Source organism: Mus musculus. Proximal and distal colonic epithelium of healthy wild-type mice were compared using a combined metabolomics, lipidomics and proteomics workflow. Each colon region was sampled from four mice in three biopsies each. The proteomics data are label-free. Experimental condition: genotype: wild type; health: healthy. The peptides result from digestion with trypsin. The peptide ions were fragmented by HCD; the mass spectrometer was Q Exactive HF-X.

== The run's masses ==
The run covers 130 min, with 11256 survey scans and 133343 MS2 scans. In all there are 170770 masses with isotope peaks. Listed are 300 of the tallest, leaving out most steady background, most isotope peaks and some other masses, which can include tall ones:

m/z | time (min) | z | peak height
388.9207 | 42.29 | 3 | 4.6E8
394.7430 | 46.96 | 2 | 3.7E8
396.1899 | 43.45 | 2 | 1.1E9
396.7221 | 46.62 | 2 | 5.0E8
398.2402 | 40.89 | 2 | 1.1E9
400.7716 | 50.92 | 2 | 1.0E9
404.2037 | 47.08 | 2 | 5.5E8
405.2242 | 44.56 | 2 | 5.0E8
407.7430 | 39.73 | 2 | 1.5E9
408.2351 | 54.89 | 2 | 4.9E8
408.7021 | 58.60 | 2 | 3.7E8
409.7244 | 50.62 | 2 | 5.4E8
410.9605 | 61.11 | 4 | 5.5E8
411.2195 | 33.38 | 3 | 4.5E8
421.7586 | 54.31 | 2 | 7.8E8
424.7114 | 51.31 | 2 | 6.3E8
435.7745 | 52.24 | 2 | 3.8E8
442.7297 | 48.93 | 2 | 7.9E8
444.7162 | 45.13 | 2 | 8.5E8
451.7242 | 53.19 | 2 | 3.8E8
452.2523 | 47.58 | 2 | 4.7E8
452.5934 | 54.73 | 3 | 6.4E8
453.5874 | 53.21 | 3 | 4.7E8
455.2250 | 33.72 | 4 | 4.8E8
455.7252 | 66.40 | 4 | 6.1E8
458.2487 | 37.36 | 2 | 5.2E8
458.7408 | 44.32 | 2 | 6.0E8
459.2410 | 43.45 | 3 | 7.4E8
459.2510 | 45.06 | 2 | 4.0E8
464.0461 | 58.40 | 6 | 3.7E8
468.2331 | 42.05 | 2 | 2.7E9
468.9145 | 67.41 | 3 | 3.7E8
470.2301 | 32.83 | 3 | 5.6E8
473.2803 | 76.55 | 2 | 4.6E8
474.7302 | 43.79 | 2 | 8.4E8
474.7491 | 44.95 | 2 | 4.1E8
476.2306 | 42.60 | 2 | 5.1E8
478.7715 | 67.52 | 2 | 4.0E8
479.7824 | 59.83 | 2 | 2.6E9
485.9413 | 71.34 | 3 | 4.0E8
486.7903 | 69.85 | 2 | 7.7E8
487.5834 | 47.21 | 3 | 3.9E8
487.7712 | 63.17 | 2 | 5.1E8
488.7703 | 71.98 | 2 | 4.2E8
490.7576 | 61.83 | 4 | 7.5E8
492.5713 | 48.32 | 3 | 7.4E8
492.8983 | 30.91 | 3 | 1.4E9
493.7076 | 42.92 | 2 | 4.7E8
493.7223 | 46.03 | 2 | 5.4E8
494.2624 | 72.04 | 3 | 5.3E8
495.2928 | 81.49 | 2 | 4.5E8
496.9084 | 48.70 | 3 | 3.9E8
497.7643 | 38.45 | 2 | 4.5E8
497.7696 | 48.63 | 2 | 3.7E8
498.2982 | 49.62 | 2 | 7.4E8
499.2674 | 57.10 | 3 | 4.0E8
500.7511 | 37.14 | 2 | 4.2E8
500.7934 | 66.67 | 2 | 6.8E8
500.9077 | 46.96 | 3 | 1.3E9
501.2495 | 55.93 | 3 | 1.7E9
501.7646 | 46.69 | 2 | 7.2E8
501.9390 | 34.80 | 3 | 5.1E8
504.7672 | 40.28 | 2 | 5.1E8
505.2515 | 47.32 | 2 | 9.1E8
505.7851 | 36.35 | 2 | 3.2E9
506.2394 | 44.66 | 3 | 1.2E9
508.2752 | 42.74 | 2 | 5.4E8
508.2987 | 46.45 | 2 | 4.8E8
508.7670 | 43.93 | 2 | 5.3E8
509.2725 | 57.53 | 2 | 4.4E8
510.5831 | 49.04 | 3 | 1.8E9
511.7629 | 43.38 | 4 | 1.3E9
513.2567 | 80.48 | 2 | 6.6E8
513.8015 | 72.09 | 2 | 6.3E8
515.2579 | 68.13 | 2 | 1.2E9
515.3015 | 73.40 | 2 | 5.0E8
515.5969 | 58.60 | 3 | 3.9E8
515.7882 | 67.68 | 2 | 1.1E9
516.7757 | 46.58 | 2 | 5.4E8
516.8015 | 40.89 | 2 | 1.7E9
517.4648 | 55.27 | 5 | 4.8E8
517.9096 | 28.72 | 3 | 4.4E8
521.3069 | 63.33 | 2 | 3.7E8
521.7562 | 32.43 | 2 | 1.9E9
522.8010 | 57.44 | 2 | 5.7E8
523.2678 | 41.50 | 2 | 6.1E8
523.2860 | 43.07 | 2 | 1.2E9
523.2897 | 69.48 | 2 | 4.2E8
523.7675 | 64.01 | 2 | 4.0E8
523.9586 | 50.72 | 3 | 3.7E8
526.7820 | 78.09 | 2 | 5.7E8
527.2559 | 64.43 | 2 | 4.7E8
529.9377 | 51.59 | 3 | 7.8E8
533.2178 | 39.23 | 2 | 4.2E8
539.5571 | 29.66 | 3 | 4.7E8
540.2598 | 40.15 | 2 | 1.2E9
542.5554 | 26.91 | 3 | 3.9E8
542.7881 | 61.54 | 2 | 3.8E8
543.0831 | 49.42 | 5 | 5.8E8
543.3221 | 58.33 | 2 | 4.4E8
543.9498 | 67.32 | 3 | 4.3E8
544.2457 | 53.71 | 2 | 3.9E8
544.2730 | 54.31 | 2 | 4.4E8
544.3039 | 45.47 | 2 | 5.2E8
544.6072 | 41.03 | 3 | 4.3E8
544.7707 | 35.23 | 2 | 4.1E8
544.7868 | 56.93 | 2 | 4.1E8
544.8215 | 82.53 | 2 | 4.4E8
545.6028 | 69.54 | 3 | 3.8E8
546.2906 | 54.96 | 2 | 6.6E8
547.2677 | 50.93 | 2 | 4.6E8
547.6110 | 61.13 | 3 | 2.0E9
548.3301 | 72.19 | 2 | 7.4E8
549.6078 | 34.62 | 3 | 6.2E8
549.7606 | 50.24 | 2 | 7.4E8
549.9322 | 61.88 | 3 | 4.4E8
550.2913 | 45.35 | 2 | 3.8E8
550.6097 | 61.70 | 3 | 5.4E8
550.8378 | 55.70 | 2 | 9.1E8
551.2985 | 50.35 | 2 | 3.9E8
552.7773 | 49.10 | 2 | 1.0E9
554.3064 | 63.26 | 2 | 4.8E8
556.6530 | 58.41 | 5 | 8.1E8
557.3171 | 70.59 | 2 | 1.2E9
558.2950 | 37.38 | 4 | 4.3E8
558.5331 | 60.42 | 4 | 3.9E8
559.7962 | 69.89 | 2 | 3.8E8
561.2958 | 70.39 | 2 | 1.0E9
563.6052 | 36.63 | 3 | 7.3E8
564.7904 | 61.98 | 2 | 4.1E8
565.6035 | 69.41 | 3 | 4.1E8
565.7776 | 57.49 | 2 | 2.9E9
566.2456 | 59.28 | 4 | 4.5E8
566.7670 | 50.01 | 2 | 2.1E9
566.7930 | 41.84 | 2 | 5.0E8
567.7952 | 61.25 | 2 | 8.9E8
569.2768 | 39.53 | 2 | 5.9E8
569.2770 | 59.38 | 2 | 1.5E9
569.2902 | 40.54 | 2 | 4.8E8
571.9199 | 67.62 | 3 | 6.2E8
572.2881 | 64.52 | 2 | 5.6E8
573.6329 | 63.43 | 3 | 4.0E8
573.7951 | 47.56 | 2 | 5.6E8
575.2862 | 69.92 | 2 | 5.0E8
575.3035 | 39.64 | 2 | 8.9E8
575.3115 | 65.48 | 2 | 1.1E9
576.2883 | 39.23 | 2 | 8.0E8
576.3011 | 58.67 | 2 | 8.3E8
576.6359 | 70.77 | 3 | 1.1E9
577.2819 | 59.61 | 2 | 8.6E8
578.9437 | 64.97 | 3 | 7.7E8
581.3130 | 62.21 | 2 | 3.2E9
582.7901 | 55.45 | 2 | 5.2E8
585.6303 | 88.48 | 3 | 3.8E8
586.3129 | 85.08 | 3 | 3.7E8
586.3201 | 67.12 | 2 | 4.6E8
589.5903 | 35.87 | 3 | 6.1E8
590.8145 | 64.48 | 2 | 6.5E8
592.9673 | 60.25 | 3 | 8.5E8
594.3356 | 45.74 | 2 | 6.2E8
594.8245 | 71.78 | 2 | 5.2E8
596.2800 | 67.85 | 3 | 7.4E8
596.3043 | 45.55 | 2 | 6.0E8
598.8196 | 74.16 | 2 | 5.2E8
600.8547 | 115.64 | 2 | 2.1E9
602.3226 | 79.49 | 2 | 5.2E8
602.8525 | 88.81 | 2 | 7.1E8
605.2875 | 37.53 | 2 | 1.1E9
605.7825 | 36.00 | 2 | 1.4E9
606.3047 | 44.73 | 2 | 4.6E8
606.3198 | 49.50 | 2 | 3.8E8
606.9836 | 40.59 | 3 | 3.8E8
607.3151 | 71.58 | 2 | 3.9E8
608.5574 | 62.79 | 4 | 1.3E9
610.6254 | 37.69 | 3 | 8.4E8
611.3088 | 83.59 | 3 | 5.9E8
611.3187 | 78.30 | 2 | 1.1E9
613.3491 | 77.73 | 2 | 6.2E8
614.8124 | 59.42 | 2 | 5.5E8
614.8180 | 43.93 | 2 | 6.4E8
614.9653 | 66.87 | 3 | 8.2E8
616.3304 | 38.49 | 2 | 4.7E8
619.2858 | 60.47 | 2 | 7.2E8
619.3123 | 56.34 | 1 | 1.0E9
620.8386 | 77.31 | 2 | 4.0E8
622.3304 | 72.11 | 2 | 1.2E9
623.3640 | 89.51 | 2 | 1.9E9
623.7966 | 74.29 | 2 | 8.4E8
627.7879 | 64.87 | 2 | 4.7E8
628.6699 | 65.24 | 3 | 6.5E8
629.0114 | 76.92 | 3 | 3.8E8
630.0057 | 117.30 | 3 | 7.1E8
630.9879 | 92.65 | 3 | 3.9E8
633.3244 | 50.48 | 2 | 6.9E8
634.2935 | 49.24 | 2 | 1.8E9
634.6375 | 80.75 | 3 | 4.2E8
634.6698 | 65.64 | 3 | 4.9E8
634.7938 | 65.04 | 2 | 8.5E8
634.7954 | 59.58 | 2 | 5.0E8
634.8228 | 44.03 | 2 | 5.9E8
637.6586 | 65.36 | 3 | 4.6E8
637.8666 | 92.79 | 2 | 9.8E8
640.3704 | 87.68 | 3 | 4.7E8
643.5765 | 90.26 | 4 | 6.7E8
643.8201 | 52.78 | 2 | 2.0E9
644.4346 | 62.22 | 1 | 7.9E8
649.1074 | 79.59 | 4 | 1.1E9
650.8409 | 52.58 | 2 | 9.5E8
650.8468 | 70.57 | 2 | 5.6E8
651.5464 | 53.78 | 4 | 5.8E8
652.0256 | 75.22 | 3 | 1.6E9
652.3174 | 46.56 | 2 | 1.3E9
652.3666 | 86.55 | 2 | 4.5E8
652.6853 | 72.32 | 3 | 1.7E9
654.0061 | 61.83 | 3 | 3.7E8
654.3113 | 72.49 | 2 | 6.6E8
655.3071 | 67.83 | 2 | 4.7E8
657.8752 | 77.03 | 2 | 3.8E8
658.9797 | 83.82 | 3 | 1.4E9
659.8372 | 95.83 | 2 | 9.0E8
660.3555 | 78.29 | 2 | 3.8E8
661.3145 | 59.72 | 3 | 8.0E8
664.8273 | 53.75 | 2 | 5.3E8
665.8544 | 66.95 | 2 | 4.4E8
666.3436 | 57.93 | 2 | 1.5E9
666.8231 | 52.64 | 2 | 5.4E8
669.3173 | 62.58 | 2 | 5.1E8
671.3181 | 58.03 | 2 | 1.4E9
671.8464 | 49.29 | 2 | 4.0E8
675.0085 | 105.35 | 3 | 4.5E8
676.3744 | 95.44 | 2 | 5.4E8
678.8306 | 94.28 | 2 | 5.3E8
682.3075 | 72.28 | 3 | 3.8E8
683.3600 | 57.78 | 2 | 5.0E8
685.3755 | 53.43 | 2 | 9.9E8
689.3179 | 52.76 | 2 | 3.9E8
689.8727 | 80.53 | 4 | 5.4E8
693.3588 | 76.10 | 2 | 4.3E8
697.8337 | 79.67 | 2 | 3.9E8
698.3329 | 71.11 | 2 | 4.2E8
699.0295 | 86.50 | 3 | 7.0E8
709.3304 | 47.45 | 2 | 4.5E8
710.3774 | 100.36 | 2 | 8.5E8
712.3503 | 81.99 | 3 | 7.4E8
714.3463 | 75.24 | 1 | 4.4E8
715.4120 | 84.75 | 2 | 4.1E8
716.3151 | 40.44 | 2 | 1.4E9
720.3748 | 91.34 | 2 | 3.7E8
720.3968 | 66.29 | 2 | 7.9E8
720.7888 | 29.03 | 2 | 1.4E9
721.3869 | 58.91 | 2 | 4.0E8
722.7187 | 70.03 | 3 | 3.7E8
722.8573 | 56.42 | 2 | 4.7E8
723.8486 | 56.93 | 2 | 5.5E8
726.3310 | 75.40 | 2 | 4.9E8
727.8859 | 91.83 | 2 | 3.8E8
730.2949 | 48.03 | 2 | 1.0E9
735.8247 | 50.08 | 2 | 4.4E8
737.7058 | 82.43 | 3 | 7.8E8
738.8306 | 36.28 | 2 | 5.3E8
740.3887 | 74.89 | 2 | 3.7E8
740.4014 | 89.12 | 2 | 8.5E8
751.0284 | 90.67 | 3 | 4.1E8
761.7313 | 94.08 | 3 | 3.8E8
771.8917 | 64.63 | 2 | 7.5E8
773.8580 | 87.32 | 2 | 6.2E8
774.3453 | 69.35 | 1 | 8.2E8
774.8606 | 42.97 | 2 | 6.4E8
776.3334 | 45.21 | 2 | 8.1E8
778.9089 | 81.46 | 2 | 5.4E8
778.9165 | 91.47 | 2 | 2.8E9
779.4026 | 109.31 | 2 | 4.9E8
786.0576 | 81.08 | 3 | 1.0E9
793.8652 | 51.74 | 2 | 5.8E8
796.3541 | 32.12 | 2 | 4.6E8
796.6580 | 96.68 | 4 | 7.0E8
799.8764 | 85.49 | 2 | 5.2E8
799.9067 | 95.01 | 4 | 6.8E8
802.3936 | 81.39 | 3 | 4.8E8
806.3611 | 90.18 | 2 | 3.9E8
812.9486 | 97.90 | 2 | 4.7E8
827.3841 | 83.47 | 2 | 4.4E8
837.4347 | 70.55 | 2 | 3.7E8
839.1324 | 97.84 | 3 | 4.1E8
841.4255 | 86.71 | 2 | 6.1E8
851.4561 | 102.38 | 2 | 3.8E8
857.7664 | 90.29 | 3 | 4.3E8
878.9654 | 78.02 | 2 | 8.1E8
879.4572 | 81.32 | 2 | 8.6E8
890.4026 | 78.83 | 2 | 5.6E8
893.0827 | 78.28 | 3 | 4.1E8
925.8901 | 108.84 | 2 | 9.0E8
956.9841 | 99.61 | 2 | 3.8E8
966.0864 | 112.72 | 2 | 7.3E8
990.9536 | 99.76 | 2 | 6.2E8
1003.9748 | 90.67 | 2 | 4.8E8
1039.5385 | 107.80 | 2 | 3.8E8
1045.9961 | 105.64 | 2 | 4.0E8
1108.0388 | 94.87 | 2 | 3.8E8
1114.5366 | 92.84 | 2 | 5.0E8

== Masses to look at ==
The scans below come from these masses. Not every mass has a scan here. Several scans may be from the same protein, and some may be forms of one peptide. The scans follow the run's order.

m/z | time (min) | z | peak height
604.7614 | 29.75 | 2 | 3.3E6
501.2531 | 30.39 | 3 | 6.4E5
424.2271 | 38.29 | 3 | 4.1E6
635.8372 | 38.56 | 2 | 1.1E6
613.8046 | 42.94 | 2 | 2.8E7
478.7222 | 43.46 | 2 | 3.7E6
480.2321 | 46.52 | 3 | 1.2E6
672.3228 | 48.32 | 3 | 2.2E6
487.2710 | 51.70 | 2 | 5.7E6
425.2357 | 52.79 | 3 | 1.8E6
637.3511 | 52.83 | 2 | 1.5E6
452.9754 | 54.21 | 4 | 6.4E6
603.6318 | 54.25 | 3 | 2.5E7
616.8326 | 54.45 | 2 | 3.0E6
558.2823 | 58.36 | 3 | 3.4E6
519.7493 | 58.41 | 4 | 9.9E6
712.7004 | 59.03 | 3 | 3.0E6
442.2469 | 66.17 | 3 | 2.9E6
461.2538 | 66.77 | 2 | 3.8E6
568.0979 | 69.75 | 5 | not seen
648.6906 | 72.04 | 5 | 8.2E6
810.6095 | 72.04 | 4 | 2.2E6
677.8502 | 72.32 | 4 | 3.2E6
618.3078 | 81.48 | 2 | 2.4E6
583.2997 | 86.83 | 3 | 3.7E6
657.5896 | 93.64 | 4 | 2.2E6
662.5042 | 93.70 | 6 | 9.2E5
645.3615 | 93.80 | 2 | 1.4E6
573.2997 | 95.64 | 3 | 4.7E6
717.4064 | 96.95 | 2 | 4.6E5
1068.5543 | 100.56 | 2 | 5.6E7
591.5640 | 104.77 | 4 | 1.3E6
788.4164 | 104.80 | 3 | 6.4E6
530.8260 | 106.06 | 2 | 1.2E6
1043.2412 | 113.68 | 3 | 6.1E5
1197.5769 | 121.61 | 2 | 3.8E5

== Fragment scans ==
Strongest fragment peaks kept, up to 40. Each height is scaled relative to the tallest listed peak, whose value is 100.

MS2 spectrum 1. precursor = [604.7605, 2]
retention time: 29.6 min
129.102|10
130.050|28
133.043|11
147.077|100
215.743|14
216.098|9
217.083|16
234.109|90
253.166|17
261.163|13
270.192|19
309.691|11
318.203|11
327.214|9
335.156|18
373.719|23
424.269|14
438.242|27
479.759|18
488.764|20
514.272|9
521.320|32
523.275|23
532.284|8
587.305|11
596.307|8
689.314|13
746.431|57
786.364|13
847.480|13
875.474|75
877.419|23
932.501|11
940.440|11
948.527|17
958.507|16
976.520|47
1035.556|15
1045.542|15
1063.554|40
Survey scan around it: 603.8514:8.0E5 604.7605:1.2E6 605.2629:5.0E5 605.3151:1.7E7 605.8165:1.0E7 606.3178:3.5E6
Fragment ions: {"877.419": "y8", "133.043": "Imm-C(cam)"}
Rank 1: GNC[+57.0215]PC[+57.0215]STGISR
Reliability: 0.60
Other candidates: something unlisted, probability 0.40
Source protein: Collagen alpha-4(VI) chain (Col6a4, A2AX52), if the peptide is right
Probable co-eluting peptide: LRGPPPQETSQ (2+), giving y1 147.077, y2 234.109, b2 270.192, b3 327.214, y3 335.156, b4 424.269, b5 521.320, y6 689.314, b7 746.431, y7 786.364, b8 875.474, y9 940.440, b9 976.520, b10 1063.554

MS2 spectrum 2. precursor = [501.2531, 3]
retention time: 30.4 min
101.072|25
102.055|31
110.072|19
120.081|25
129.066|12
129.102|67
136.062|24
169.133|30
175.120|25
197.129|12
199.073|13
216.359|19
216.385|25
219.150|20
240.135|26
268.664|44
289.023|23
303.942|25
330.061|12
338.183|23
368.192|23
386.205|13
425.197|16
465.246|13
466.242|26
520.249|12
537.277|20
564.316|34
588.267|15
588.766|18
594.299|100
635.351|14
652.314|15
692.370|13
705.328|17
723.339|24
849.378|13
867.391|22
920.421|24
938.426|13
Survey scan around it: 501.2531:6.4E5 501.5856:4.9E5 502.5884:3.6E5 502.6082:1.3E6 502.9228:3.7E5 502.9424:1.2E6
Fragment ions: {"537.277": "y4", "867.391": "y7 +GC[+57.0215]L", "938.426": "y8 +A", "564.316": "b5", "635.351": "b6 +A", "692.370": "b7 +G", "129.102": "y1-H2O", "520.249": "y4-NH3", "849.378": "y7-H2O", "425.197": "y7-H2O(2+)", "920.421": "y8-H2O", "120.081": "Imm-F"}
Rank 1: GFLVFAGC[+57.0215]LM[+15.9949]KDK
Reliability: 0.70
Other candidates: something unlisted, probability 0.30
Source protein: D-beta-hydroxybutyrate dehydrogenase, mitochondrial (Bdh1, Q80XN0), if the peptide is right

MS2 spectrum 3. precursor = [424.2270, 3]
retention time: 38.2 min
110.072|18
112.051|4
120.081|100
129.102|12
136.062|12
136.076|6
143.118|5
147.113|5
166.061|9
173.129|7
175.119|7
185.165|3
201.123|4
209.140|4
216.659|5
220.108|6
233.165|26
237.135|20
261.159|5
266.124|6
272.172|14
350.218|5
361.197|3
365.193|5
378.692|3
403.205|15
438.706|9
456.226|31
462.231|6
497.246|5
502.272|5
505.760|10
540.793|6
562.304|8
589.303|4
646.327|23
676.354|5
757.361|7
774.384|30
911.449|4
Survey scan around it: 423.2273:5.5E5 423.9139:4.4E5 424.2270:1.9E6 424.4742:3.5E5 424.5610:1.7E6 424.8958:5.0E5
Fragment ions: {"175.119": "y1 +R", "403.205": "y3 +NN", "502.272": "y4 +V", "589.303": "y5 +S", "646.327": "y6 +G", "774.384": "y7 +Q", "911.449": "y8 +H", "456.226": "y8(2+)", "505.760": "y9(2+) +V", "562.304": "y10(2+) +L", "261.159": "b2 +FL", "757.361": "y7-NH3", "378.692": "y7-H2O(2+)", "497.246": "y9-NH3(2+)", "233.165": "a2", "209.140": "VH-CO internal", "237.135": "VH internal", "266.124": "HQ internal", "350.218": "LVH internal", "365.193": "VHQ internal", "110.072": "Imm-H", "120.081": "Imm-F"}
Rank 1: FLVHQGSVNNR
Reliability: 0.99
Source protein: Collagen alpha-4(VI) chain (Col6a4, A2AX52)

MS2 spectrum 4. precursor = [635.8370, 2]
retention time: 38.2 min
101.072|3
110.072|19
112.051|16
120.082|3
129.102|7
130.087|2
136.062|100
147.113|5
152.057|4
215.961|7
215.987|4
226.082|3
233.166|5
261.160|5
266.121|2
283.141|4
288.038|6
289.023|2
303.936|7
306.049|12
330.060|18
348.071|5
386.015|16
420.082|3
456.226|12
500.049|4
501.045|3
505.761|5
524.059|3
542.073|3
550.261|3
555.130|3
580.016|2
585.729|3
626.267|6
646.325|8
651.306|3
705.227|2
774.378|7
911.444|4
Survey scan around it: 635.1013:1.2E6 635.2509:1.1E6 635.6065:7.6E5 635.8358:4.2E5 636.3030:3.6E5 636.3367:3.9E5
Same neutral mass as scan 3, in a different charge state and at about the same time. The peaks in common include scan 3's b2, y6, y7, y8, y8(2+) and y9(2+).
Fragment ions: {"646.325": "y6", "774.378": "y7 +Q", "911.444": "y8 +H", "456.226": "y8(2+)", "505.761": "y9(2+) +V", "261.160": "b2 +FL", "233.166": "a2", "101.072": "Imm-Q", "110.072": "Imm-H", "120.082": "Imm-F"}
Rank 1: FLVHQGSVNNR
Reliability: 0.90
Source protein: Collagen alpha-4(VI) chain (Col6a4, A2AX52)

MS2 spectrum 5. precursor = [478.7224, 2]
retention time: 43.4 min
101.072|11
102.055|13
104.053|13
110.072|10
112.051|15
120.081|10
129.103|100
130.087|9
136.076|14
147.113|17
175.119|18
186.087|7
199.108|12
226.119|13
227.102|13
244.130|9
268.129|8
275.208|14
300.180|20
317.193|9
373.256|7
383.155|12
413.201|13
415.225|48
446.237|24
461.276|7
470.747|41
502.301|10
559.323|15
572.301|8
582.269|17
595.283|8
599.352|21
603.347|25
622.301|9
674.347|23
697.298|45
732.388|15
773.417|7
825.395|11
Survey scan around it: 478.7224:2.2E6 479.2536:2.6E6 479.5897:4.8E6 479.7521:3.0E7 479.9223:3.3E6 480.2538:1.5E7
Fragment ions: {"175.119": "y1 +R", "582.269": "y4 +FME", "697.298": "y5 +D", "825.395": "y6 +K", "413.201": "y6(2+)", "383.155": "b6-NH3(2+)", "102.055": "Imm-E", "104.053": "Imm-M", "120.081": "Imm-F"}
Rank 1: MKDFMER
Reliability: 0.99
Source protein: Collagen alpha-4(VI) chain (Col6a4, A2AX52)

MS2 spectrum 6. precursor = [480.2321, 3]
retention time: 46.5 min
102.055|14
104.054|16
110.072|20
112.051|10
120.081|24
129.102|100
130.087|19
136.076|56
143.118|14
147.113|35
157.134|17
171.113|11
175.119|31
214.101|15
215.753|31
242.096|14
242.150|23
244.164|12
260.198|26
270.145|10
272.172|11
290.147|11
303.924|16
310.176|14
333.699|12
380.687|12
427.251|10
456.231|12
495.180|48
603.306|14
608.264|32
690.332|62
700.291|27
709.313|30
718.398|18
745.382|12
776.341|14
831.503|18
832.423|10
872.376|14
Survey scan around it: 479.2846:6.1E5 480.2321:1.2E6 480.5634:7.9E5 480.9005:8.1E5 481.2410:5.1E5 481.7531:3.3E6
Fragment ions: {"175.119": "y1 +R", "495.180": "y3 +C[+57.0215]C[+57.0215]", "608.264": "y4 +L", "709.313": "y5 +T", "872.376": "y6 +Y", "104.054": "Imm-M", "110.072": "Imm-H", "136.076": "Imm-Y"}
Rank 1: KGHLMYTLC[+57.0215]C[+57.0215]R
Reliability: 0.99
Source protein: Alpha-defensin 7 (Defa7, P50705) (or a close relative)

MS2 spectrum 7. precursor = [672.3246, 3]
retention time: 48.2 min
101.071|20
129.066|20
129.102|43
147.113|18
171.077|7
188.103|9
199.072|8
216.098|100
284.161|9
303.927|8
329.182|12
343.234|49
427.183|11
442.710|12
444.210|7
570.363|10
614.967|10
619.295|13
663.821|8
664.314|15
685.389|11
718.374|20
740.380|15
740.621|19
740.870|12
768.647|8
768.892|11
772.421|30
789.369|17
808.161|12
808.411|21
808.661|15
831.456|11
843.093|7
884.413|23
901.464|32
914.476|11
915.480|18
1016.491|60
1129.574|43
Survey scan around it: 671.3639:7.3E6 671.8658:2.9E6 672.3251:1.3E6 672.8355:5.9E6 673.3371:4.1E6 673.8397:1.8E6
Fragment ions: {"147.113": "y1 +K", "884.413": "y9", "442.710": "y9(2+)", "619.295": "b6", "789.369": "b8 +P[+15.9949]G", "129.102": "y1-H2O", "101.071": "Imm-Q"}
Rank 1: RGNSGFP[+15.9949]GLAGTP[+15.9949]GDQGPP[+15.9949]GK
Reliability: 0.30
Other candidates: RGNSGFP[+15.9949]GLAGTP[+15.9949]GDQGP[+15.9949]PGK, probability 0.05; something unlisted, probability 0.65
The doubt is over which residue is modified.
Source protein: Collagen alpha-4(VI) chain (Col6a4, A2AX52), if the peptide is right

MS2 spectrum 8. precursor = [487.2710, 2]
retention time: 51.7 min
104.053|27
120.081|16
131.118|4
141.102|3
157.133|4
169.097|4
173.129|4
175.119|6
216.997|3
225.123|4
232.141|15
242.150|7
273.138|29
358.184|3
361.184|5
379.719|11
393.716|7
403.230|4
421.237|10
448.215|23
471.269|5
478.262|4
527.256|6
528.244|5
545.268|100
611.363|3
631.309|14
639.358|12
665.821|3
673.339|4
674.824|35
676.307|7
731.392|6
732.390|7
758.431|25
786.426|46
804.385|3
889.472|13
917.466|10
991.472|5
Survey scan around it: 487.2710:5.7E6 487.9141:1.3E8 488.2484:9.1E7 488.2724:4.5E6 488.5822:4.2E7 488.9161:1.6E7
Fragment ions: {"175.119": "y1 +R", "403.230": "y3 +VE", "732.390": "y6 +DTI", "242.150": "b2 +QL", "358.184": "y6-NH3(2+)", "225.123": "b2-NH3", "478.262": "parent-H2O(2+)"}
Rank 1: QLDTIVER
Reliability: 0.90
Source protein: Collagen alpha-4(VI) chain (Col6a4, A2AX52)
Probable co-eluting peptide: LSNRPAFMPSEGR (3+), giving y2 232.141, y3 361.184, y4 448.215, b4 471.269, y5 545.268, b6 639.358, y6 676.307, b7 786.426, b8 917.466, y9 991.472

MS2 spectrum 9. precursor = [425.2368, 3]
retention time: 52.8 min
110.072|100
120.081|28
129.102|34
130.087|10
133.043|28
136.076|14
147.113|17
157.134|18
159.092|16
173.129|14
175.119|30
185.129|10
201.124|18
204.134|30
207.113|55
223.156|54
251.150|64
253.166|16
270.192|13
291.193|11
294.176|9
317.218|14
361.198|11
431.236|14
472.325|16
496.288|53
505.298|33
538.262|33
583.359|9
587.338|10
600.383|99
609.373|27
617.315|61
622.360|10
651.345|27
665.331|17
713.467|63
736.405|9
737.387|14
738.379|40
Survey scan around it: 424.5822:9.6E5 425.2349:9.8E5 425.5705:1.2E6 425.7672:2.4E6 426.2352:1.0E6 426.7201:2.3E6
Fragment ions: {"147.113": "y1 +K", "204.134": "y2 +G", "317.218": "y3 +L", "505.298": "y5 +ST", "665.331": "y6 +C[+57.0215]", "270.192": "b2 +LR", "496.288": "b4 +PE", "609.373": "b5 +L", "129.102": "y1-H2O", "130.087": "y1-NH3", "201.124": "y4-NH3(2+)", "253.166": "b2-NH3", "175.119": "b3-H2O(2+)", "133.043": "Imm-C(cam)"}
Rank 1: LRPELC[+57.0215]STLGK
Reliability: 0.99
Source protein: Collagen alpha-4(VI) chain (Col6a4, A2AX52)

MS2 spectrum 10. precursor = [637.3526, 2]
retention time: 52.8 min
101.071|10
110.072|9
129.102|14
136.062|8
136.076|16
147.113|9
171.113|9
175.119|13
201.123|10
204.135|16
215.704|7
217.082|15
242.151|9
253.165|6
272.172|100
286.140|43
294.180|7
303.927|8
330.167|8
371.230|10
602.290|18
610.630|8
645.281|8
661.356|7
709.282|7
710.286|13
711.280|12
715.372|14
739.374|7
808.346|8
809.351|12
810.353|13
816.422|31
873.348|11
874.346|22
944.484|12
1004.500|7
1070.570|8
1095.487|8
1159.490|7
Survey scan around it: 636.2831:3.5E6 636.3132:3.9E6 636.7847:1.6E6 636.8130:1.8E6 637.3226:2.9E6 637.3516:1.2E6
Fragment ions: {"147.113": "y1 +K", "204.135": "y2 +G", "1004.500": "y9", "1070.570": "b9", "129.102": "y1-H2O", "253.165": "b2-NH3"}
Rank 1: LRPELC[+57.0215]STLGK
Reliability: 0.90
Source protein: Collagen alpha-4(VI) chain (Col6a4, A2AX52)
Probable co-eluting peptide: TDLQTITNDPR (2+), giving y1 175.119, b2 217.082, y2 272.172, b3 330.167, y5 602.290, y6 715.372, y7 816.422, y8 944.484

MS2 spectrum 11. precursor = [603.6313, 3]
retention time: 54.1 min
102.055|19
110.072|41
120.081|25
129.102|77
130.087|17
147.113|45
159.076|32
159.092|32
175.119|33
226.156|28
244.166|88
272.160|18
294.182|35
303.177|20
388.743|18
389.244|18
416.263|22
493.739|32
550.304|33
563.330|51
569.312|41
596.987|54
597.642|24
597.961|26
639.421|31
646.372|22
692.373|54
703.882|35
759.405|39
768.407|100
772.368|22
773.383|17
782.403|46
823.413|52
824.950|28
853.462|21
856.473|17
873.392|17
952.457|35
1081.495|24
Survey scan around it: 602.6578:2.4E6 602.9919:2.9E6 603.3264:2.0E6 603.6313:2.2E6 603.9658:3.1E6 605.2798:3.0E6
Fragment ions: {"175.119": "y1 +R", "303.177": "y2 +Q", "416.263": "y3 +I", "563.330": "y4 +F", "692.373": "y5 +E", "823.413": "y6 +M", "952.457": "y7 +E", "1081.495": "y8 +E", "493.739": "b8(2+)", "597.961": "parent-NH3(3+)", "102.055": "Imm-E", "120.081": "Imm-F"}
Rank 1: RKPMSQEEMEFIQR
Reliability: 0.99
Source protein: Alpha-ketoglutarate dehydrogenase component 4 (Kgd4, Q9CQX8)

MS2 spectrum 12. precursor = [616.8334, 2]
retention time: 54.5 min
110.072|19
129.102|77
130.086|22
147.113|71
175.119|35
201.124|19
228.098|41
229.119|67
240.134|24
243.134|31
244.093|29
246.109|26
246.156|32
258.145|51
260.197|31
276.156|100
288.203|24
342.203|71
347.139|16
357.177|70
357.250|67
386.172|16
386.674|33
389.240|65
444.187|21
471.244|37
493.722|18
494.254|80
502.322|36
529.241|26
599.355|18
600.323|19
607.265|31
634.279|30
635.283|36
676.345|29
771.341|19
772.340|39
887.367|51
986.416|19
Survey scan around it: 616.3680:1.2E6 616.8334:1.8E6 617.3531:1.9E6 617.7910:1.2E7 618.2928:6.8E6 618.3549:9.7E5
Fragment ions: {"147.113": "y1 +K", "258.145": "b2 +KE", "129.102": "y1-H2O", "130.086": "y1-NH3", "240.134": "b2-H2O"}
Rank 1: KEMEQLVLDK
Reliability: 0.60
Other candidates: something unlisted, probability 0.40
Source protein: Synapse-associated protein 1 (Syap1, Q9D5V6), if the peptide is right

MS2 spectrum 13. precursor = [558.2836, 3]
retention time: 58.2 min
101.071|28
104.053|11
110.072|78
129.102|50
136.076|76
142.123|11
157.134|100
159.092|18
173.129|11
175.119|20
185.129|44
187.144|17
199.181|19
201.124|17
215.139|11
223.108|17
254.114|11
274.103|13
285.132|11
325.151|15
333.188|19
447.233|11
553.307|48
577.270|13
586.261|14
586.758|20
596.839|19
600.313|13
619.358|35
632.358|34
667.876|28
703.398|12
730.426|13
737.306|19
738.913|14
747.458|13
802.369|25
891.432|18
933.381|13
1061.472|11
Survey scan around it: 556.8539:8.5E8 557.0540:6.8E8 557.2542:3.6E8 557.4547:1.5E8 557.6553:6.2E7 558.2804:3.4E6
Fragment ions: {"600.313": "y6", "802.369": "y8 +SD", "1061.472": "y10 +QM", "185.129": "b2 +AI", "129.102": "y1-H2O", "586.261": "y11-H2O(2+)", "586.758": "y11-NH3(2+)", "157.134": "a2", "274.103": "DGT internal", "101.071": "Imm-Q", "104.053": "Imm-M", "110.072": "Imm-H"}
Rank 1: AILSVQQMSDGTHTGK
Reliability: 0.90
Source protein: Collagen alpha-4(VI) chain (Col6a4, A2AX52)

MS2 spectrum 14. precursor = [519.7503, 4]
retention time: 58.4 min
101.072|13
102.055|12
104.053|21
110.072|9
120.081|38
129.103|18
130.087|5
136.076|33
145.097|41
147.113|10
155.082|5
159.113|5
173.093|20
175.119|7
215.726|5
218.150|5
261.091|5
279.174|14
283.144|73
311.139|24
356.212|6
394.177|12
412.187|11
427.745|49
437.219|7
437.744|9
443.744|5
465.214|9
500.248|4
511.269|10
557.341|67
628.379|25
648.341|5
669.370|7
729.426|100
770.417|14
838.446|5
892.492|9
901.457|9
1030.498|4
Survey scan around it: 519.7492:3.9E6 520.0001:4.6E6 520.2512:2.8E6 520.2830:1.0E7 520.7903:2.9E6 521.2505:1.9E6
Fragment ions: {"147.113": "y1 +K", "218.150": "y2 +A", "669.370": "y6", "770.417": "y7 +T", "901.457": "y8 +M", "1030.498": "y9 +E", "173.093": "b2 +TA", "129.103": "y1-H2O", "130.087": "y1-NH3", "155.082": "b2-H2O", "283.144": "b3-H2O", "145.097": "a2", "101.072": "Imm-Q", "102.055": "Imm-E", "104.053": "Imm-M", "110.072": "Imm-H"}
Rank 1: TAQDKIEEMEMTNSHLAK
Reliability: 0.90
Source protein: Leucine-rich repeat flightless-interacting protein 2 (Lrrfip2, Q91WK0)
Probable co-eluting peptide: FYTAPTAIR (2+), giving y1 175.119, b2 311.139, b3 412.187, y5 557.341, y6 628.379, y7 729.426, y8 892.492

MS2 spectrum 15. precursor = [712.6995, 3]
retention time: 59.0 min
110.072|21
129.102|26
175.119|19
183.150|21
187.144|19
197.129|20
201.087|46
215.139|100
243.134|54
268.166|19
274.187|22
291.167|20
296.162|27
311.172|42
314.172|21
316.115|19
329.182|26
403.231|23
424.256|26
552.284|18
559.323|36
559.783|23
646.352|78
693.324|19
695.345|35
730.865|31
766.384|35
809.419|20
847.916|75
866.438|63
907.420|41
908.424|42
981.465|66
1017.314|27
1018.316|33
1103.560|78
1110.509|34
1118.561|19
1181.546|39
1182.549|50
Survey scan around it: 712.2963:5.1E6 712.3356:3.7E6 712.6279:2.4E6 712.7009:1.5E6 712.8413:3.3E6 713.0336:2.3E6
Fragment ions: {"1103.560": "y10", "552.284": "y10(2+)", "695.345": "y13(2+) +GTQ", "730.865": "y14(2+) +A", "766.384": "y15(2+) +A", "847.916": "y16(2+) +Y", "329.182": "b4", "129.102": "y1-H2O", "311.172": "b4-H2O", "424.256": "b5-H2O"}
Rank 1: AGVTIYAAGTQPASESKDLEK
Reliability: 0.90
Source protein: Collagen alpha-4(VI) chain (Col6a4, A2AX52)
Probable co-eluting peptide: ELAEDGYSGVEVR (2+), giving y1 175.119, b2 243.134, y2 274.187, b3 314.172, y3 403.231, y5 559.323, y6 646.352, y7 809.419, y8 866.438, y9 981.465, y10 1110.509, y11 1181.546

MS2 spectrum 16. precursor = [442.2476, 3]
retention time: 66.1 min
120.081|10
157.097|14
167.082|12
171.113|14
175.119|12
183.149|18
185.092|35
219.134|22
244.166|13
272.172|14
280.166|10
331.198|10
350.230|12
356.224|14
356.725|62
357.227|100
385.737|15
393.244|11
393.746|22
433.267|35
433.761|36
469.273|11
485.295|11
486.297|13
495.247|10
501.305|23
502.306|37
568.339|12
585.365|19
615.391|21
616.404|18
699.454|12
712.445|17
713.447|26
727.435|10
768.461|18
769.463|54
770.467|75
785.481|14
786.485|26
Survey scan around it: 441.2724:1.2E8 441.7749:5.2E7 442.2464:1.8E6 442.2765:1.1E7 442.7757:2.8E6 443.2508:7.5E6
Fragment ions: {"175.119": "y1 +R", "272.172": "y2 +P", "120.081": "Imm-F"}
Rank 1: VSLVFYSEKPR
Reliability: 0.60
Other candidates: something unlisted, probability 0.40
Source protein: Collagen alpha-4(VI) chain (Col6a4, A2AX52), if the peptide is right

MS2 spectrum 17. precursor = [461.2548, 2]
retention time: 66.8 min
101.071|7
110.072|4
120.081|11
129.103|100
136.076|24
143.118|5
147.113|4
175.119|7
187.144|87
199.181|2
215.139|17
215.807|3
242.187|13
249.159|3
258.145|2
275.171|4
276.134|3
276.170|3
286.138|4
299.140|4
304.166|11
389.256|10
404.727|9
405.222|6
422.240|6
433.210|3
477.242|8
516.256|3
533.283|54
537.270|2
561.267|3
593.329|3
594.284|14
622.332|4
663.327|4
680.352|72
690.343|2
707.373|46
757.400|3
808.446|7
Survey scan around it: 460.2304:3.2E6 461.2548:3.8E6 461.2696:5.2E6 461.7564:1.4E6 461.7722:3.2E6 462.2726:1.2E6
Fragment ions: {"147.113": "y1 +K", "275.171": "y2 +Q", "422.240": "y3 +F", "537.270": "y4 +D", "594.284": "y5 +G", "707.373": "y6 +L", "215.139": "b2 +TI", "129.103": "y1-H2O", "258.145": "y2-NH3", "690.343": "y6-NH3", "187.144": "a2", "286.138": "LGD internal", "433.210": "LGDF internal", "101.071": "Imm-Q", "120.081": "Imm-F"}
Rank 1: TILGDFQK
Reliability: 0.99
Source protein: Synapse-associated protein 1 (Syap1, Q9D5V6)

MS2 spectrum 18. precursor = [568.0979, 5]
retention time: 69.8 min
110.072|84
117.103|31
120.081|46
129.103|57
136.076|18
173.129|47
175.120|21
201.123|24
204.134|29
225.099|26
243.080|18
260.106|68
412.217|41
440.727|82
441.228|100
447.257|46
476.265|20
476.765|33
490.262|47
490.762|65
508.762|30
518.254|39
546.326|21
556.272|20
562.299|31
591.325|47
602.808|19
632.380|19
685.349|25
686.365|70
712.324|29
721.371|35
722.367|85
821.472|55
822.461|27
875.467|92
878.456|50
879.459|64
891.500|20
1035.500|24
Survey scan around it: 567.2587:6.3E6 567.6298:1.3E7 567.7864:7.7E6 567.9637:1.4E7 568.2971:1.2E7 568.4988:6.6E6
Fragment ions: {"225.099": "b2 +SH", "685.349": "b12(2+)", "129.103": "y1-H2O", "562.299": "b5-H2O", "602.808": "b11-H2O(2+)", "110.072": "Imm-H", "120.081": "Imm-F", "136.076": "Imm-Y"}
Rank 1: SHIEIIHGYATFADGPRPTVEVNGKK
Reliability: 0.60
Other candidates: something unlisted, probability 0.40
Source protein: Glutathione reductase, mitochondrial (Gsr, P47791), if the peptide is right

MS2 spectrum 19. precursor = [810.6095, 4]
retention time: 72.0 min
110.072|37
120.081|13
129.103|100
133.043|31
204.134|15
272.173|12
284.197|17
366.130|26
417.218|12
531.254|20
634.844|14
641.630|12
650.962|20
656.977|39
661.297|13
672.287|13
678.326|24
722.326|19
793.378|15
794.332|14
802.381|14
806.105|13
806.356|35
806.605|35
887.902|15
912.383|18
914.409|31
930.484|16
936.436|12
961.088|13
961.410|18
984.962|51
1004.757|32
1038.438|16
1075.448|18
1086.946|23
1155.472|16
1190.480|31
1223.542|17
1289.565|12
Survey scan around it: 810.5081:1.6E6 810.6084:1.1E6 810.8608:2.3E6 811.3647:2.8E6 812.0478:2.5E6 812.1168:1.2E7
Fragment ions: {"204.134": "y2 +GK", "912.383": "y8", "1075.448": "y9 +Y", "1190.480": "y10 +D", "1289.565": "y11 +V", "1086.946": "y18(2+)", "1155.472": "y19(2+) +H", "961.088": "y24(3+)", "1004.757": "y25(3+) +M", "930.484": "b8", "650.962": "b16(3+)", "722.326": "b18(3+) +VD", "129.103": "y1-H2O", "806.105": "parent-H2O(4+)", "806.356": "parent-NH3(4+)", "110.072": "Imm-H", "120.081": "Imm-F", "133.043": "Imm-C(cam)", "806.605": "parent-NH3(4+) M+1"}
Rank 1: KVMWNTAVHSEFMHDHVDYGFQSC[+57.0215]EGK
Reliability: 0.90
Source protein: Glutathione reductase, mitochondrial (Gsr, P47791)

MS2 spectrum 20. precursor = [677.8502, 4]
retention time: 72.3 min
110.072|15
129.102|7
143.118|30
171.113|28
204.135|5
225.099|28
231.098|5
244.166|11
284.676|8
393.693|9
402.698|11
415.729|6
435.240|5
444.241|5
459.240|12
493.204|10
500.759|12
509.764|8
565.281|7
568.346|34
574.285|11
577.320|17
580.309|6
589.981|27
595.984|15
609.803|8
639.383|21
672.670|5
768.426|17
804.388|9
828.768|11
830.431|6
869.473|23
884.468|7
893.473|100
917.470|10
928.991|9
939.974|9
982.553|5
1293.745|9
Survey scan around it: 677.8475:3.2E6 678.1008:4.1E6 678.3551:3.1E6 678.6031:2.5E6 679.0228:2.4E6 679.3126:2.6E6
Fragment ions: {"204.135": "y2 +GK", "577.320": "y11(2+)", "939.974": "y18(2+)", "672.670": "y19(3+) +H", "828.768": "y23(3+)", "225.099": "b2 +SH", "580.309": "b5 +IEI", "415.729": "b7(2+) +IH", "444.241": "b8(2+) +G", "129.102": "y1-H2O", "435.240": "b8-H2O(2+)", "110.072": "Imm-H"}
Rank 1: SHIEIIHGYATFADGPRPTVEVNGK
Reliability: 0.90
Source protein: Glutathione reductase, mitochondrial (Gsr, P47791)

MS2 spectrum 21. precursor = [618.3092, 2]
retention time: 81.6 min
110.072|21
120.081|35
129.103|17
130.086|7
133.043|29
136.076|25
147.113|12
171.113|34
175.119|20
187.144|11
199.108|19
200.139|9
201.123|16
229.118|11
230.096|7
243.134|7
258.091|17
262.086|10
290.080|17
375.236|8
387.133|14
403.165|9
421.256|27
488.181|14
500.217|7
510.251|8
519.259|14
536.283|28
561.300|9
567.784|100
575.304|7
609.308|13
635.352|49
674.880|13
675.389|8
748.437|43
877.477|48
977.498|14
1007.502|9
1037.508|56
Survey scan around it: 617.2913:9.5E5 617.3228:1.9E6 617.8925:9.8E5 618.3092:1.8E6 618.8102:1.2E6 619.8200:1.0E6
Fragment ions: {"175.119": "y1 +R", "421.256": "y3 +FV", "536.283": "y4 +D", "635.352": "y5 +V", "748.437": "y6 +I", "877.477": "y7 +E", "1037.508": "y8 +C[+57.0215]", "519.259": "y8(2+)", "567.784": "y9(2+) +P", "199.108": "b2 +TP", "488.181": "b4 +C[+57.0215]E", "510.251": "y8-H2O(2+)", "171.113": "a2", "609.308": "parent-H2O(2+)", "230.096": "PC[+57.0215]-CO internal", "243.134": "EI internal", "258.091": "PC[+57.0215] internal", "262.086": "C[+57.0215]E-CO internal", "290.080": "C[+57.0215]E internal", "387.133": "PC[+57.0215]E internal", "403.165": "C[+57.0215]EI internal", "500.217": "PC[+57.0215]EI internal", "120.081": "Imm-F", "133.043": "Imm-C(cam)"}
Rank 1: TPC[+57.0215]EIVDFVR
Reliability: 0.99
Source protein: Collagen alpha-4(VI) chain (Col6a4, A2AX52)

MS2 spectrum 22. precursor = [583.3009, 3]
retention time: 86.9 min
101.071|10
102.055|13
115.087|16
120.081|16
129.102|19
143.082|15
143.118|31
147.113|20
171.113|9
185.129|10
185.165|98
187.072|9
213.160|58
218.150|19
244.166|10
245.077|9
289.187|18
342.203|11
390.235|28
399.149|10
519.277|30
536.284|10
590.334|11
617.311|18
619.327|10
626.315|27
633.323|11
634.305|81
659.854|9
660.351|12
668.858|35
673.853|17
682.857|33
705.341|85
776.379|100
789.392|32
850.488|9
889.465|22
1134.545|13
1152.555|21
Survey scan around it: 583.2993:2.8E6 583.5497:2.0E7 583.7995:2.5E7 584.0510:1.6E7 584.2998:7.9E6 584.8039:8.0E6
Fragment ions: {"536.284": "y4", "1134.545": "y9", "789.392": "y13(2+)", "171.113": "b2 +GL", "143.118": "a2", "102.055": "Imm-E", "120.081": "Imm-F"}
Rank 1: GLADRTPC[+57.0215]EIVDFVR
Reliability: 0.60
Other candidates: something unlisted, probability 0.40
Source protein: Collagen alpha-4(VI) chain (Col6a4, A2AX52), if the peptide is right

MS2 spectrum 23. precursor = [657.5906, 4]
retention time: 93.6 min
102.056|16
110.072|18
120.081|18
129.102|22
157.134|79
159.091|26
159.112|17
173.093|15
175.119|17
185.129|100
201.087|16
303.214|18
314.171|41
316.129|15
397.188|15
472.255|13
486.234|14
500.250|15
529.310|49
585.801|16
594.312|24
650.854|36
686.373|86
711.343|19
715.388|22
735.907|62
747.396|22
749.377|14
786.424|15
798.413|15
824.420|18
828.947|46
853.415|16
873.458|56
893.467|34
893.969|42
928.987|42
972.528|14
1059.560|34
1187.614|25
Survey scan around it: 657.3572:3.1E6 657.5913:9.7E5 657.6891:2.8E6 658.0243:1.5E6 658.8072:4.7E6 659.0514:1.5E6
Fragment ions: none made
Rank 1: none found

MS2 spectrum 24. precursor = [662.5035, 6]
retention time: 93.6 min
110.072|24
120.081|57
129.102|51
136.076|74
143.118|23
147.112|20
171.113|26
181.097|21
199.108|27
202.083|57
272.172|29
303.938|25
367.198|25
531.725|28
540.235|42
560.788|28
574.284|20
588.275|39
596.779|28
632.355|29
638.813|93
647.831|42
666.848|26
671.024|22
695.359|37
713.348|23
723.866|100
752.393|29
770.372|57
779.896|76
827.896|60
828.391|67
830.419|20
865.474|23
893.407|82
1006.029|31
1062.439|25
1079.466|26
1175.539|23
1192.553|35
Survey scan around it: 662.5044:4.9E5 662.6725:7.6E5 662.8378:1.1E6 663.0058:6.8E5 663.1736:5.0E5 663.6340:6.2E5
Fragment ions: {"147.112": "y1 +K", "367.198": "y3 +YG", "632.355": "y5 +HK", "638.813": "y11(2+)", "695.359": "y12(2+) +L", "723.866": "y13(2+) +G", "1006.029": "y19(2+)", "671.024": "y19(3+)", "1079.466": "b9", "540.235": "b9(2+)", "1192.553": "b10 +I", "596.779": "b10(2+)", "129.102": "y1-H2O", "1062.439": "b9-NH3", "531.725": "b9-NH3(2+)", "143.118": "IG-CO internal", "171.113": "IG internal", "181.097": "PT-H2O internal", "199.108": "PT internal", "110.072": "Imm-H", "120.081": "Imm-F", "136.076": "Imm-Y"}
Rank 1: QDSKLDYDNIPTVVFSHPPIGTVGLTEDEAVHKYGK
Reliability: 0.90
Source protein: Glutathione reductase, mitochondrial (Gsr, P47791)

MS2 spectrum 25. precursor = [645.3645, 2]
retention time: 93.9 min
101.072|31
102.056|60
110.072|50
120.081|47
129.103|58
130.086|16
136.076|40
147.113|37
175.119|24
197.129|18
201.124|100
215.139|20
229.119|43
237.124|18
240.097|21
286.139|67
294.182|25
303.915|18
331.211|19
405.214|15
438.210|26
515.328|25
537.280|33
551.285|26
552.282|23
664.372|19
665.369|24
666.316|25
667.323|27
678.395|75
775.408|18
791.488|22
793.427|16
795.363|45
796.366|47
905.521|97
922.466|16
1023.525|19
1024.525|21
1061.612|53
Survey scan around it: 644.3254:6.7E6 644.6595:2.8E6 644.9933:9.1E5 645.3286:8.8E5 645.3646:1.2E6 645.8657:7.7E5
Fragment ions: {"175.119": "y1 +R", "331.211": "y3 +GV", "515.328": "y5 +AI", "678.395": "y6 +Y", "791.488": "y7 +I", "905.521": "y8 +N", "1061.612": "y10 +GV", "229.119": "b2 +DI", "286.139": "b3 +G", "775.408": "b7", "201.124": "a2", "405.214": "YAIG internal", "136.076": "Imm-Y"}
Rank 1: DIGVNIYAIGVR
Reliability: 0.99
Source protein: Collagen alpha-4(VI) chain (Col6a4, A2AX52)
Probable co-eluting peptide: HTQAVEELTEQLEQFK (3+), giving y1 147.113, y2 294.182, b4 438.210, b5 537.280, y4 551.285, y5 664.372, b7 795.363

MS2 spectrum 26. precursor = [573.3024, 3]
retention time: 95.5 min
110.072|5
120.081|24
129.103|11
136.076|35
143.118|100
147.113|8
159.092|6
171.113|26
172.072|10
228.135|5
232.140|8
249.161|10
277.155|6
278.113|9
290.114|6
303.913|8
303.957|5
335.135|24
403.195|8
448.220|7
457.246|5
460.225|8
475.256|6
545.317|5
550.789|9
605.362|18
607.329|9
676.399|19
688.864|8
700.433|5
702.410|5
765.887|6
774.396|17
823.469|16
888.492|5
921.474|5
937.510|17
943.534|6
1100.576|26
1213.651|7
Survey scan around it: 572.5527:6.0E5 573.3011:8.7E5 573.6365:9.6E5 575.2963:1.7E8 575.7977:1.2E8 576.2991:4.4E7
Fragment ions: {"147.113": "y1 +K", "605.362": "y6", "676.399": "y7 +A", "823.469": "y8 +F", "937.510": "y9 +N", "1100.576": "y10 +Y", "550.789": "y10(2+)", "1213.651": "y11 +L", "607.329": "y11(2+)", "688.864": "y12(2+) +Y", "774.396": "y14(2+) +GN", "171.113": "b2 +GL", "228.135": "b3 +G", "129.103": "y1-H2O", "765.887": "y14-NH3(2+)", "143.118": "a2", "172.072": "GN internal", "249.161": "YL-CO internal", "277.155": "YL internal", "278.113": "NY internal", "335.135": "GNY internal", "448.220": "LGNY internal", "120.081": "Imm-F", "136.076": "Imm-Y"}
Rank 1: GLGNYLYNFASAATKK
Reliability: 0.99
Source protein: Synapse-associated protein 1 (Syap1, Q9D5V6)

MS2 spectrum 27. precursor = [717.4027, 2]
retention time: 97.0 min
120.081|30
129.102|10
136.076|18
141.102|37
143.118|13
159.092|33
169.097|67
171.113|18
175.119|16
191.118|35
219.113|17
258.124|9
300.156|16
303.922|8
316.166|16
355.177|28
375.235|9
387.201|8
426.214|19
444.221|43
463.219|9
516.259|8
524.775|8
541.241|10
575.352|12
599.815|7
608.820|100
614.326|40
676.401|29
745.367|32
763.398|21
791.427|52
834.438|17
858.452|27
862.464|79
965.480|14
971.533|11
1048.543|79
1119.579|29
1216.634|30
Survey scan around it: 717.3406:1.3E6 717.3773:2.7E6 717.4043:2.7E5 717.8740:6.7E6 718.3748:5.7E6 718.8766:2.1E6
Fragment ions: {"129.102": "y1-H2O", "120.081": "Imm-F"}
Rank 1: LESFLQLSVVGNK
Reliability: 0.60
Other candidates: LTFPGEARVSLSR via the M+1 peak, probability 0.10; something unlisted, probability 0.30
More than one sequence is compatible with the scan.
Source protein: Collagen alpha-4(VI) chain (Col6a4, A2AX52), if the peptide is right
Probable co-eluting peptide: AFPAWADTSILSR (2+), giving y1 175.119, b2 219.113, b3 316.166, y3 375.235, b4 387.201, y5 575.352, y6 676.401, y7 791.427, y8 862.464, y9 1048.543, y10 1119.579, y11 1216.634

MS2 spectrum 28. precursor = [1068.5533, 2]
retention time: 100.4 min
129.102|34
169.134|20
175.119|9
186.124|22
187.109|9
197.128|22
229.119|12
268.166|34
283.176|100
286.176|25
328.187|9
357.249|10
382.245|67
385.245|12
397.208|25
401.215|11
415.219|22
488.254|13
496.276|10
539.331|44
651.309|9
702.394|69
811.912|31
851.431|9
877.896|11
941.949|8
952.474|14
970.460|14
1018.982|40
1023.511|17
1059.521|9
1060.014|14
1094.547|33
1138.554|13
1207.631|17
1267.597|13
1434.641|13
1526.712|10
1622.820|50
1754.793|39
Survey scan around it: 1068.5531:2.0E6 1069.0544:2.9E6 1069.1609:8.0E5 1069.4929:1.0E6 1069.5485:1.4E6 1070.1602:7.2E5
Fragment ions: {"175.119": "y1 +R", "401.215": "y3 +PE", "651.309": "y5 +YS", "851.431": "y7 +SL", "952.474": "y8 +T", "1023.511": "y9 +A", "1094.547": "y10 +A", "1207.631": "y11 +I", "1622.820": "y15", "811.912": "y15(2+)", "187.109": "b2 +VS", "286.176": "b3 +V", "385.245": "b4 +V", "268.166": "b3-H2O", "496.276": "b5-H2O", "357.249": "a4", "328.187": "VVE internal", "415.219": "SVVE internal"}
Rank 1: VSVVEPGNFIAATSLYSPER
Reliability: 0.99
Source protein: D-beta-hydroxybutyrate dehydrogenase, mitochondrial (Bdh1, Q80XN0)

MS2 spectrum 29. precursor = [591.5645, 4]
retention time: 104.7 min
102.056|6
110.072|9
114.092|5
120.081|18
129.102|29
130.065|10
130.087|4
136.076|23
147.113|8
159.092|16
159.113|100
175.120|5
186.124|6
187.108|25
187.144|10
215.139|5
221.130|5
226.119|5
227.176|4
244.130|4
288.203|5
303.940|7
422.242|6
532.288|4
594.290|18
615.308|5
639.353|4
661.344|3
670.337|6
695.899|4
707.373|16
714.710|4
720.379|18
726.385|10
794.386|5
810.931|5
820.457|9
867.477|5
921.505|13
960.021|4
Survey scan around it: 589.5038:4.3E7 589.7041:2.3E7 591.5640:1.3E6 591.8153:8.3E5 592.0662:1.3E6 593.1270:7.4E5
Relative to scan 17, the neutral mass is about 1441.73 Da heavier. Recurring here: that scan's y1, y3, y5 and y6.
Fragment ions: {"147.113": "y1 +K", "422.242": "y3 +FQ", "594.290": "y5 +GD", "707.373": "y6 +L", "820.457": "y7 +I", "921.505": "y8 +T", "695.899": "y12(2+)", "810.931": "y14(2+) +DD", "867.477": "y15(2+) +I", "960.021": "y17(2+) +GK", "726.385": "y19(3+) +EE", "187.108": "b2 +SV", "129.102": "y1-H2O", "130.087": "y1-NH3", "159.113": "a2", "186.124": "GK internal", "187.144": "TI-CO internal", "215.139": "TI internal", "227.176": "IL internal", "244.130": "DK internal", "102.056": "Imm-E", "120.081": "Imm-F"}
Rank 1: SVEEGKIDDILDKTILGDFQK
Reliability: 0.99
Source protein: Synapse-associated protein 1 (Syap1, Q9D5V6)

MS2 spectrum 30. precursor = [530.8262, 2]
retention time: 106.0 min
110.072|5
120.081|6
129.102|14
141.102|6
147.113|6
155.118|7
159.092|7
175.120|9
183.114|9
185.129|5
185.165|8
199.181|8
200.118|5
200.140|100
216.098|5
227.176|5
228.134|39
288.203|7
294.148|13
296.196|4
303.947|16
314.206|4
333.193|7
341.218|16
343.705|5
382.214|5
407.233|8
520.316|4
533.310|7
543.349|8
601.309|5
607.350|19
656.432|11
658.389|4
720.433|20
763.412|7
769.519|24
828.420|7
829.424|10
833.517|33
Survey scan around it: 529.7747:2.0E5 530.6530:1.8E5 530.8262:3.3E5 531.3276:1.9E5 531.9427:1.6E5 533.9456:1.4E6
Fragment ions: {"147.113": "y1 +K", "294.148": "y2 +M[+15.9949]", "407.233": "y3 +L", "520.316": "y4 +L", "607.350": "y5 +S", "720.433": "y6 +L", "833.517": "y7 +L", "228.134": "b2 +NI", "341.218": "b3 +L", "129.102": "y1-H2O", "543.349": "y5-CH4SO", "656.432": "y6-CH4SO", "769.519": "y7-CH4SO", "200.140": "a2", "199.181": "IL-CO internal", "227.176": "IL internal", "296.196": "LLS-H2O internal", "314.206": "LLS internal"}
Rank 1: NILLSLLM[+15.9949]K
Reliability: 0.99
Source protein: Collagen alpha-4(VI) chain (Col6a4, A2AX52)

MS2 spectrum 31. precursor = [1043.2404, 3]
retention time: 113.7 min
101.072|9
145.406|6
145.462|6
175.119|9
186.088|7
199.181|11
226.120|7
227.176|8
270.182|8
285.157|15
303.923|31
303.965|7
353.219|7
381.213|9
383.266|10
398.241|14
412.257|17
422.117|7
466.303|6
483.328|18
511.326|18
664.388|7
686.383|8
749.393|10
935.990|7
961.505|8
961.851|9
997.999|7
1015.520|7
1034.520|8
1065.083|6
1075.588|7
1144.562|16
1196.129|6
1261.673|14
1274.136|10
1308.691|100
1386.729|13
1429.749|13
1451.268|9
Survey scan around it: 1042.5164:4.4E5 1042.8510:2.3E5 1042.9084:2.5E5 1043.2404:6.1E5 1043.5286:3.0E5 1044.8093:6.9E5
Fragment ions: {"175.119": "y1 +R", "1065.083": "y20(2+)", "1196.129": "y22(2+) +YV", "1308.691": "y24(2+) +PQ", "1386.729": "y26(2+) +GV", "227.176": "b2 +LL", "412.257": "b4 +QG", "511.326": "b5 +V", "199.181": "a2", "483.328": "a5", "285.157": "QGV internal", "398.241": "LQGV internal", "101.072": "Imm-Q"}
Rank 1: LLQGVPQYVVVITSGKSEDEVGEVAQILR via the M+1 peak
Reliability: 0.90
Source protein: Collagen alpha-4(VI) chain (Col6a4, A2AX52)

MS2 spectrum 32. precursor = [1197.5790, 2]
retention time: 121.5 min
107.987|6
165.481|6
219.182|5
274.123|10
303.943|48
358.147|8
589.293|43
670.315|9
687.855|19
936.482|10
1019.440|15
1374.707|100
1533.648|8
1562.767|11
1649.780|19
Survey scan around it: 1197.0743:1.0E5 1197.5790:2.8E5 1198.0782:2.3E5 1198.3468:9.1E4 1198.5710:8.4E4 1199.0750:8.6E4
Fragment ions: {"589.293": "y5", "936.482": "y8 +SFI", "1374.707": "y12", "687.855": "y12(2+)", "1562.767": "y14 +GM", "1649.780": "y15 +S", "274.123": "b2 +LC[+57.0215]", "1019.440": "b9"}
Rank 1: LC[+57.0215]PEMLSGMPPLMSFIPESTR via the M+1 peak
Reliability: 0.90
Source protein: Collagen alpha-4(VI) chain (Col6a4, A2AX52)

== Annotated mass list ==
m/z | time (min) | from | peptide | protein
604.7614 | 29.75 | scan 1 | GNC[+57.0215]PC[+57.0215]STGISR (uncertain) | Col6a4, if the peptide is right
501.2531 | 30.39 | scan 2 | GFLVFAGC[+57.0215]LM[+15.9949]KDK (uncertain) | Bdh1, if the peptide is right
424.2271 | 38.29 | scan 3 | FLVHQGSVNNR | Col6a4
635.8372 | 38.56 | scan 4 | FLVHQGSVNNR | Col6a4
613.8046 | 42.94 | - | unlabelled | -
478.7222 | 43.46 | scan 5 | MKDFMER | Col6a4
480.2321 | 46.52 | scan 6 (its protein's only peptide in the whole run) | KGHLMYTLC[+57.0215]C[+57.0215]R | Defa7 (or a close relative) (rests on one peptide)
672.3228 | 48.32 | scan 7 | RGNSGFP[+15.9949]GLAGTP[+15.9949]GDQGPP[+15.9949]GK (only a guess) | Col6a4, if the peptide is right
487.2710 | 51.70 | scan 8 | QLDTIVER | Col6a4
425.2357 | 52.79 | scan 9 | LRPELC[+57.0215]STLGK | Col6a4
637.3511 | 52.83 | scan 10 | LRPELC[+57.0215]STLGK | Col6a4
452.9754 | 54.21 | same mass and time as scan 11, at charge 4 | RKPMSQEEMEFIQR | Kgd4
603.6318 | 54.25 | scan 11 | RKPMSQEEMEFIQR | Kgd4
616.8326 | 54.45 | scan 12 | KEMEQLVLDK (uncertain) | Syap1, if the peptide is right
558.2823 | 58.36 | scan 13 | AILSVQQMSDGTHTGK | Col6a4
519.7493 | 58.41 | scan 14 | TAQDKIEEMEMTNSHLAK | Lrrfip2
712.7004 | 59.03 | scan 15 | AGVTIYAAGTQPASESKDLEK | Col6a4
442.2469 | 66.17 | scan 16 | VSLVFYSEKPR (uncertain) | Col6a4, if the peptide is right
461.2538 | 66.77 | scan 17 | TILGDFQK | Syap1
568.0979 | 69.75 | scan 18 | SHIEIIHGYATFADGPRPTVEVNGKK (uncertain) | Gsr, if the peptide is right
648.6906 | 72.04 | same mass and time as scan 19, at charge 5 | KVMWNTAVHSEFMHDHVDYGFQSC[+57.0215]EGK | Gsr
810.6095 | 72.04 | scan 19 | KVMWNTAVHSEFMHDHVDYGFQSC[+57.0215]EGK | Gsr
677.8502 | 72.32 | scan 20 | SHIEIIHGYATFADGPRPTVEVNGK | Gsr
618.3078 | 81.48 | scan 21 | TPC[+57.0215]EIVDFVR | Col6a4
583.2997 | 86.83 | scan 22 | GLADRTPC[+57.0215]EIVDFVR (uncertain) | Col6a4, if the peptide is right
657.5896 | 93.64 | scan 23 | unlabelled | -
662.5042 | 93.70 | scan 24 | QDSKLDYDNIPTVVFSHPPIGTVGLTEDEAVHKYGK | Gsr
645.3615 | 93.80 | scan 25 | DIGVNIYAIGVR | Col6a4
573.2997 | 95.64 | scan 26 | GLGNYLYNFASAATKK | Syap1
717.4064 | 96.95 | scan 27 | LESFLQLSVVGNK (uncertain) | Col6a4, if the peptide is right
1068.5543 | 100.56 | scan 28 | VSVVEPGNFIAATSLYSPER | Bdh1
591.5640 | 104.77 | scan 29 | SVEEGKIDDILDKTILGDFQK | Syap1
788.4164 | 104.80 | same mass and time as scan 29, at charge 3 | SVEEGKIDDILDKTILGDFQK | Syap1
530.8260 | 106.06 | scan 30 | NILLSLLM[+15.9949]K | Col6a4
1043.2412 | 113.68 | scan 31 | LLQGVPQYVVVITSGKSEDEVGEVAQILR via the M+1 peak | Col6a4
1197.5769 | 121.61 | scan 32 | LC[+57.0215]PEMLSGMPPLMSFIPESTR via the M+1 peak | Col6a4

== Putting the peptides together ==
- Scans 3, 4, 5, 8, 9, 10, 13, 15, 21, 25, 30, 31 and 32: 11 peptides of Collagen alpha-4(VI) chain (Col6a4, A2AX52). These scans cover residues 206-216, 530-558, 765-785, 815-835, 972-983, 1049-1055, 1096-1111, 1287-1297, 1393-1400, 1749-1758 and 1797-1805 of its 2309 residues. Scans 1, 7, 16, 22 and 27 may belong here too.
- Scans 17, 26 and 29: 3 peptides of Synapse-associated protein 1 (Syap1, Q9D5V6). These scans cover residues 70-85 and 100-120 of its 365 residues. Scan 12 may belong here too.
- Scans 19, 20 and 24: 3 peptides of Glutathione reductase, mitochondrial (Gsr, P47791). These scans cover residues 89-115, 143-167 and 380-415 of its 500 residues. Scan 18 may belong here too.